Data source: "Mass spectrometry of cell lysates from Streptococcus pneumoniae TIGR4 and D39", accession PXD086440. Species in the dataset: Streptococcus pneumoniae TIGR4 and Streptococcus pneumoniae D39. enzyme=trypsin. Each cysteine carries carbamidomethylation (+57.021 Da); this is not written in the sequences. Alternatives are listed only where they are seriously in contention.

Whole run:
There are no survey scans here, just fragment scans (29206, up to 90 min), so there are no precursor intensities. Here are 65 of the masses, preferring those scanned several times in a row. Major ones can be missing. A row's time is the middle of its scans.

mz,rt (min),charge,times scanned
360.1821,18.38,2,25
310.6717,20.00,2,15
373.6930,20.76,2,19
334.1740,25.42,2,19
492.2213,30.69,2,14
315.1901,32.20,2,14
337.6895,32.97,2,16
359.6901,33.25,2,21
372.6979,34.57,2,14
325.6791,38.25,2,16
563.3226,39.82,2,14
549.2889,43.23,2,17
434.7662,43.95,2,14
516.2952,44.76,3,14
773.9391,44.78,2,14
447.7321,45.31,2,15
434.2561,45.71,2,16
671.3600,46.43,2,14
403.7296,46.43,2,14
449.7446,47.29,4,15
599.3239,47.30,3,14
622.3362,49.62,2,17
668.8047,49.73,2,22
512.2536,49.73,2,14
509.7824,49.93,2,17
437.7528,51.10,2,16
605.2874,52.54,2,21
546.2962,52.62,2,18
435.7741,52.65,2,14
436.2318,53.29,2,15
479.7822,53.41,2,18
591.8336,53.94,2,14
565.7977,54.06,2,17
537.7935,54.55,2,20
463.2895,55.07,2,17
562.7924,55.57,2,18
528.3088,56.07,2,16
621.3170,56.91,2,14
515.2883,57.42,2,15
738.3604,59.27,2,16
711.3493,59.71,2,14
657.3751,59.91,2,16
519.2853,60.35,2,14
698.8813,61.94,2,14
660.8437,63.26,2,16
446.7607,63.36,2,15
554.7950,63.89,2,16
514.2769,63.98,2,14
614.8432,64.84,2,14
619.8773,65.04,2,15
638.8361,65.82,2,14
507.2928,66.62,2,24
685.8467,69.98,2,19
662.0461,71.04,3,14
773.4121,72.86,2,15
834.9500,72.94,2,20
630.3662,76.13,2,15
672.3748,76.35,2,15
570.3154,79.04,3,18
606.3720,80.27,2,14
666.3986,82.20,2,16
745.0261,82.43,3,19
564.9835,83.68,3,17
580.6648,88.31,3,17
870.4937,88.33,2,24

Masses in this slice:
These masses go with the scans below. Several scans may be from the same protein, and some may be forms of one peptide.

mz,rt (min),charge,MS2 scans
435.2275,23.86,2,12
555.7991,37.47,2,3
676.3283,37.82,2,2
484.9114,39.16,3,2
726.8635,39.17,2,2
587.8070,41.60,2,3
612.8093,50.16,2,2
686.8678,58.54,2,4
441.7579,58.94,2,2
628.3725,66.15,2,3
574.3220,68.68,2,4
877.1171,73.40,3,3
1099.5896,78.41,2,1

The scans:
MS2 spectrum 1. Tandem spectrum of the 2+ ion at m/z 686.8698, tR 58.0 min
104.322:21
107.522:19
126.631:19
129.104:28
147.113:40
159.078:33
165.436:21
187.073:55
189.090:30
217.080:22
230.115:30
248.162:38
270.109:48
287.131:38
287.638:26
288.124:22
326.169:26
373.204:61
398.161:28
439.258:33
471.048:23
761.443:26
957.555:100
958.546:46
Fragment assignments:
y1-H2O 129.104
y1 147.113
a2 159.078
b2 187.073
internal-TQ 230.115
y2 248.162
b3-H2O 270.109
b3 288.124
internal-PVE 326.169
b4-H2O 398.161
internal-PVEI 439.258
y7 761.443
y9 957.555
Best candidate: DATQPVEIASITK (0.99)
From: serine-type D-Ala-D-Ala carboxypeptidase (dacA, A0A0H2UPH1)

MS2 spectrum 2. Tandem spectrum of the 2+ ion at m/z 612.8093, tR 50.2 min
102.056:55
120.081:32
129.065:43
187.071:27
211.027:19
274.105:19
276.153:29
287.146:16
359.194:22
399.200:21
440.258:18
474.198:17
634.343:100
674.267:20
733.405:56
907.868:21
Fragment assignments:
imm E 102.056
imm F 120.081
b2 129.065
internal-GE 187.071
internal-GES 274.105
y2 276.153
internal-VGTT 359.194
b5-H2O 474.198
y6 634.343
y7 733.405
Best candidate: AGESFVGTTVEK (0.90)
From: serine-type D-Ala-D-Ala carboxypeptidase (dacA, A0A0H2UPH1)

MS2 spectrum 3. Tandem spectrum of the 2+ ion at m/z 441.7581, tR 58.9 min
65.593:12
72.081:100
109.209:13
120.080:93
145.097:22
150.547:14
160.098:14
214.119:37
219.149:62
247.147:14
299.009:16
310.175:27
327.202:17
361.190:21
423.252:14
Fragment assignments: nothing assigned
Best candidate: no reliable match

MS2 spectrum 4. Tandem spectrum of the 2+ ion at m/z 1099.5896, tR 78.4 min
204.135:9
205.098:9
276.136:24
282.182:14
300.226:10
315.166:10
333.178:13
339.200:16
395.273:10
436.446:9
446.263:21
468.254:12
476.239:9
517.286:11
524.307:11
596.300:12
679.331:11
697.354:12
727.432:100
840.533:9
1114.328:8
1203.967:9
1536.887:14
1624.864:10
Fragment assignments:
y2 204.135
internal-GF 205.098
b3 276.136
internal-PLA 282.182
y3-H2O 315.166
y3 333.178
y4 446.263
internal-PLALE 524.307
internal-PIQEQT 697.354
y7 727.432
y8 840.533
y14 1536.887
Best candidate: AGFVEASPIQEQTIPLALEGK (0.90)
From: DEAD-box ATP-dependent RNA helicase CshA (cshA, P0A4D7)

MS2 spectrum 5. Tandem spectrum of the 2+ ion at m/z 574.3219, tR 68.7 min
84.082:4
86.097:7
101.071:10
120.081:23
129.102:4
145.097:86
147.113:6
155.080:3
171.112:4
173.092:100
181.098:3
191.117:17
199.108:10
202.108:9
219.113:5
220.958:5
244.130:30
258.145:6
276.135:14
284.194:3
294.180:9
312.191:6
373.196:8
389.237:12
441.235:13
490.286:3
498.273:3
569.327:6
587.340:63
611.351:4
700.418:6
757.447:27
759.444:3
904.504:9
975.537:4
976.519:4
Fragment assignments:
imm K-NH3 84.082
imm L/I 86.097
imm F 120.081
y1-H2O 129.102
a2 145.097
y1 147.113
b2-H2O 155.080
internal-GL 171.112
b2 173.092
internal-PT-H2O 181.098
internal-AF-CO 191.117
internal-PT 199.108
internal-AF 219.113
b3 244.130
y2-H2O 258.145
internal-AFG 276.135
internal-LPT-H2O 294.180
internal-LPT 312.191
y3 389.237
internal-PTLE 441.235
y4 490.286
y5-H2O 569.327
y5 587.340
y6 700.418
y7 757.447
y8 904.504
y9 975.537
Best candidate: TAAFGLPTLEK (0.99)
From: DEAD-box ATP-dependent RNA helicase CshA (cshA, P0A4D7)

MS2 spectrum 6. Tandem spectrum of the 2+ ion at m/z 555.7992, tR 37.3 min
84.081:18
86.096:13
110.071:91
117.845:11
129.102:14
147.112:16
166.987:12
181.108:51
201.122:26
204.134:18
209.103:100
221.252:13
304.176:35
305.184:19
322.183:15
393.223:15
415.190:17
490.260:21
Fragment assignments:
imm K-NH3 84.081
imm L/I 86.096
imm H 110.071
y1-H2O 129.102
y1 147.112
a2 181.108
y2 204.134
b2 209.103
b3-H2O 304.176
y3 305.184
b3 322.183
b4 393.223
y5 490.260
Best candidate: HAIAVEANTGK (0.99)
From: serine-type D-Ala-D-Ala carboxypeptidase (dacA, A0A0H2UPH1)

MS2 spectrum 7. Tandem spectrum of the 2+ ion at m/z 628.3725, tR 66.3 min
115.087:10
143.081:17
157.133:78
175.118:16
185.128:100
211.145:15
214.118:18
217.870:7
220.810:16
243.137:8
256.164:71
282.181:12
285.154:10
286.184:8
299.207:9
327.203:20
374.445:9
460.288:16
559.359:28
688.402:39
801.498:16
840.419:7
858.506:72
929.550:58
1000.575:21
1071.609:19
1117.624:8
Fragment assignments:
internal-AA-CO 115.087
internal-AA 143.081
a2 157.133
y1 175.118
b2 185.128
internal-AAA 214.118
internal-LE 243.137
b3 256.164
a4 299.207
b4 327.203
y4 460.288
y5 559.359
y6 688.402
y7 801.498
y8 858.506
y9 929.550
y10 1000.575
y11 1071.609
Best candidate: ALAAAGLEVTAIR (0.99)
From: Small ribosomal subunit protein uS11 (rpsK, Q04ML2)

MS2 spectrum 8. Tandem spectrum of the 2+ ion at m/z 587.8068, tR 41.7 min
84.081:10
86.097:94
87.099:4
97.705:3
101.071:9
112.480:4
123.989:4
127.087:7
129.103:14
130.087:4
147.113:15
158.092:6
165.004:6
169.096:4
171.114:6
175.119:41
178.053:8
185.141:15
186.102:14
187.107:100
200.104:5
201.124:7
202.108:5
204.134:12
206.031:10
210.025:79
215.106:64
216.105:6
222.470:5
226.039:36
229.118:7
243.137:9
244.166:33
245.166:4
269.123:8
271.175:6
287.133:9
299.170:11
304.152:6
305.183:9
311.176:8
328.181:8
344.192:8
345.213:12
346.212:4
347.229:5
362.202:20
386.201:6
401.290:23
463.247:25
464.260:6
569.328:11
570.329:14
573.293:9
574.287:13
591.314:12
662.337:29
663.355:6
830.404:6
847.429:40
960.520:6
Fragment assignments:
imm K-NH3 84.081
imm L/I 86.097
imm L/I iso1 87.099
imm Q 101.071
y1-H2O 129.103
y1-NH3 130.087
y1 147.113
internal-IG 171.114
a2 187.107
internal-QA 200.104
y2 204.134
b2 215.106
internal-QTG-H2O 269.123
internal-QTG 287.133
internal-IGQ 299.170
y3 305.183
b3 328.181
y4-H2O 344.192
y4 362.202
y5 463.247
y6-H2O 573.293
y6-NH3 574.287
y6 591.314
y7 662.337
y9-NH3 830.404
y9 847.429
y10 960.520
Best candidate: DVIGQAQTGTGK (0.99)
From: DEAD-box ATP-dependent RNA helicase CshA (cshA, P0A4D7)

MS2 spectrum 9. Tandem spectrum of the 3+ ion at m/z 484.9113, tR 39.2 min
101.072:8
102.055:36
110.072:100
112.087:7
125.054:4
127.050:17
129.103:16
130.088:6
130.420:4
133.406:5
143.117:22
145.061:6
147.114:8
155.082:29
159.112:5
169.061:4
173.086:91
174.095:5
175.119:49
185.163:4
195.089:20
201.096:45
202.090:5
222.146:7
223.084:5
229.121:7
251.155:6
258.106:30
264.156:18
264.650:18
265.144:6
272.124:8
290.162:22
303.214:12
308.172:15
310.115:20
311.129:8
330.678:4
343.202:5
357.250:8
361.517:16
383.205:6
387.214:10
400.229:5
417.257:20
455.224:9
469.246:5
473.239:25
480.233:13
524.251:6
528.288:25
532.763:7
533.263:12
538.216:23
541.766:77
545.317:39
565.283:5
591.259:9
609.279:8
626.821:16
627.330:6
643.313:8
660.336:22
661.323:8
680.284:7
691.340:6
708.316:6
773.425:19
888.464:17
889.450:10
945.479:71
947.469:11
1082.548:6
Fragment assignments:
imm Q 101.072
imm E 102.055
imm H 110.072
imm R-NH3 112.087
y1 175.119
internal-HG 195.089
b3 258.106
y4-NH3(2+) 264.650
y2 303.214
internal-GIH 308.172
internal-HGD 310.115
y5(2+) 330.678
y6(2+) 387.214
y3-NH3 400.229
y3 417.257
y8(2+) 473.239
y4-NH3 528.288
y9-H2O(2+) 532.763
y9-NH3(2+) 533.263
y9(2+) 541.766
y4 545.317
b6 565.283
y11(2+) 626.821
y5-NH3 643.313
y5 660.336
y12(2+) 691.340
y6 773.425
y7 888.464
y8 945.479
y9 1082.548
Best candidate: AEGIHGDLDQNKR (0.99)
From: DEAD-box ATP-dependent RNA helicase CshA (cshA, P0A4D7)

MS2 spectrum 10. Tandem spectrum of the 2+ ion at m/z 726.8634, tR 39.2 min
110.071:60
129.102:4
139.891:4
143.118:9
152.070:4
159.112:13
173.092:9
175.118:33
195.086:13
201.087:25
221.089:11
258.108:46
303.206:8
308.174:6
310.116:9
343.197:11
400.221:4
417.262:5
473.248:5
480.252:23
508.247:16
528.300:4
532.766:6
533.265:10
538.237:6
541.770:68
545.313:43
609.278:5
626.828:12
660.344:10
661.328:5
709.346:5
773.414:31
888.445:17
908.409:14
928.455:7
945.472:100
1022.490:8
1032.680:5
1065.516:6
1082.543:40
Same neutral mass as scan 9, at another charge and at about the same time. The peaks in common include that scan's y5, y6, y7, y8, y8(2+), y9, y9(2+) and y11(2+).
Fragment assignments:
imm H 110.071
a2 173.092
y1 175.118
internal-HG 195.086
b2 201.087
b3 258.108
internal-HGD 310.116
y3 417.262
y8(2+) 473.248
b5 508.247
y9-H2O(2+) 532.766
y9-NH3(2+) 533.265
y9(2+) 541.770
y4 545.313
y11(2+) 626.828
y5 660.344
y6 773.414
y7 888.445
b9 908.409
y8-NH3 928.455
y8 945.472
y9-NH3 1065.516
y9 1082.543
Best candidate: AEGIHGDLDQNKR (0.99)
From: DEAD-box ATP-dependent RNA helicase CshA (cshA, P0A4D7)

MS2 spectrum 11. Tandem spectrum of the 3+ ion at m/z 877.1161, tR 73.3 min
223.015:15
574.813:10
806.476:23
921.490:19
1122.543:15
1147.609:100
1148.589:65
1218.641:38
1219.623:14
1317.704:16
Fragment assignments:
y6 806.476
y7 921.490
b11-H2O 1122.543
y9 1147.609
y10 1218.641
b23-NH3(2+) 1219.623
y11 1317.704
Best candidate: APVQDGKEDTVTAVAPEDIYLIER (0.60); other (0.40)
From: serine-type D-Ala-D-Ala carboxypeptidase (dacA, A0A0H2UPH1), if the peptide is right

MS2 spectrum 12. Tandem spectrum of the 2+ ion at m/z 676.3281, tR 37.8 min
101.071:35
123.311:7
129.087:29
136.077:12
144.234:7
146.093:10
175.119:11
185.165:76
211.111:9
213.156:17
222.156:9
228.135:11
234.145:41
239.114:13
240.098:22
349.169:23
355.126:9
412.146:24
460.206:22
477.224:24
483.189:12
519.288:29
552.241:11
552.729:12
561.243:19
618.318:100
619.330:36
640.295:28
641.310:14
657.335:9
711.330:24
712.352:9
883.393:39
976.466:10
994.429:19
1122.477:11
Fragment assignments:
imm Q 101.071
imm Y 136.077
a2 185.165
b2 213.156
internal-VQ 228.135
y2 234.145
y3 349.169
y4-NH3 460.206
y4 477.224
y10-H2O(2+) 561.243
y5 640.295
y6 711.330
b7 712.352
y8 883.393
y9-NH3 994.429
y10-NH3 1122.477
Best candidate: IVQQGDAYQDSK (0.99)
From: serine-type D-Ala-D-Ala carboxypeptidase (dacA, A0A0H2UPH1)

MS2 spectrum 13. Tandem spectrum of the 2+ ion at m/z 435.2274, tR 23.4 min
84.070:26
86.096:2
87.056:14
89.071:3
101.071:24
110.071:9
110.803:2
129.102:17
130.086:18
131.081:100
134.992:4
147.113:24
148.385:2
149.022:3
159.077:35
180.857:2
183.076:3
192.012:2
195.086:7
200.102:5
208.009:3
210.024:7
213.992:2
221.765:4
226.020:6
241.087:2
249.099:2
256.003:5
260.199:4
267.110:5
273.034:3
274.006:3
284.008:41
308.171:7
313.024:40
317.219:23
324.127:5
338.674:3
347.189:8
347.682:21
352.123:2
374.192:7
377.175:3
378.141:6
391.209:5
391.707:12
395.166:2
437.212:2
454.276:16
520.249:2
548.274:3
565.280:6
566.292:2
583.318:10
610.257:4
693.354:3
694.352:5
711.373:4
Fragment assignments:
imm L/I 86.096
imm Q 101.071
imm H 110.071
y1-H2O 129.102
y1-NH3 130.086
a2 131.081
y1 147.113
b2 159.077
internal-HG 195.086
internal-AQ 200.102
internal-EH-H2O 249.099
y2 260.199
internal-EH 267.110
internal-HGL 308.171
y3 317.219
y6-H2O(2+) 347.189
y6-NH3(2+) 347.682
y7(2+) 391.707
internal-QEH 395.166
internal-EHGL 437.212
y4 454.276
y5-NH3 566.292
y5 583.318
b6 610.257
y6-NH3 694.352
y6 711.373
Best candidate: SAQEHGLK (0.99)
From: Small ribosomal subunit protein uS11 (rpsK, Q04ML2)

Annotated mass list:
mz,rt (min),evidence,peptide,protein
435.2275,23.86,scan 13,SAQEHGLK,rpsK
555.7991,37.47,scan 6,HAIAVEANTGK,dacA
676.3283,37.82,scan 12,IVQQGDAYQDSK,dacA
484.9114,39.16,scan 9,AEGIHGDLDQNKR,cshA
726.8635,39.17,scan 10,AEGIHGDLDQNKR,cshA
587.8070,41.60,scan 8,DVIGQAQTGTGK,cshA
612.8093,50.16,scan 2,AGESFVGTTVEK,dacA
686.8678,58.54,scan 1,DATQPVEIASITK,dacA
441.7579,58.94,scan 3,unknown,-
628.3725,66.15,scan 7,ALAAAGLEVTAIR,rpsK
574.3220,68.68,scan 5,TAAFGLPTLEK,cshA
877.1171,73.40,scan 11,APVQDGKEDTVTAVAPEDIYLIER (uncertain),"dacA, if the peptide is right"
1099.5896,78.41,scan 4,AGFVEASPIQEQTIPLALEGK,cshA

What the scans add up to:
- Scans 1, 2, 6 and 12: 4 peptides of serine-type D-Ala-D-Ala carboxypeptidase (dacA, A0A0H2UPH1). These scans cover residues 31-41, 47-59, 246-257 and 298-309 of its 413 residues. Scan 11 may belong here too.
- Scans 4, 5, 8, 9 and 10: 4 peptides of DEAD-box ATP-dependent RNA helicase CshA (cshA, P0A4D7). These scans cover residues 19-62 and 266-278 of its 524 residues.
- Scans 7 and 13: 2 peptides of Small ribosomal subunit protein uS11 (rpsK, Q04ML2). These scans cover residues 71-78 and 97-109 of its 127 residues.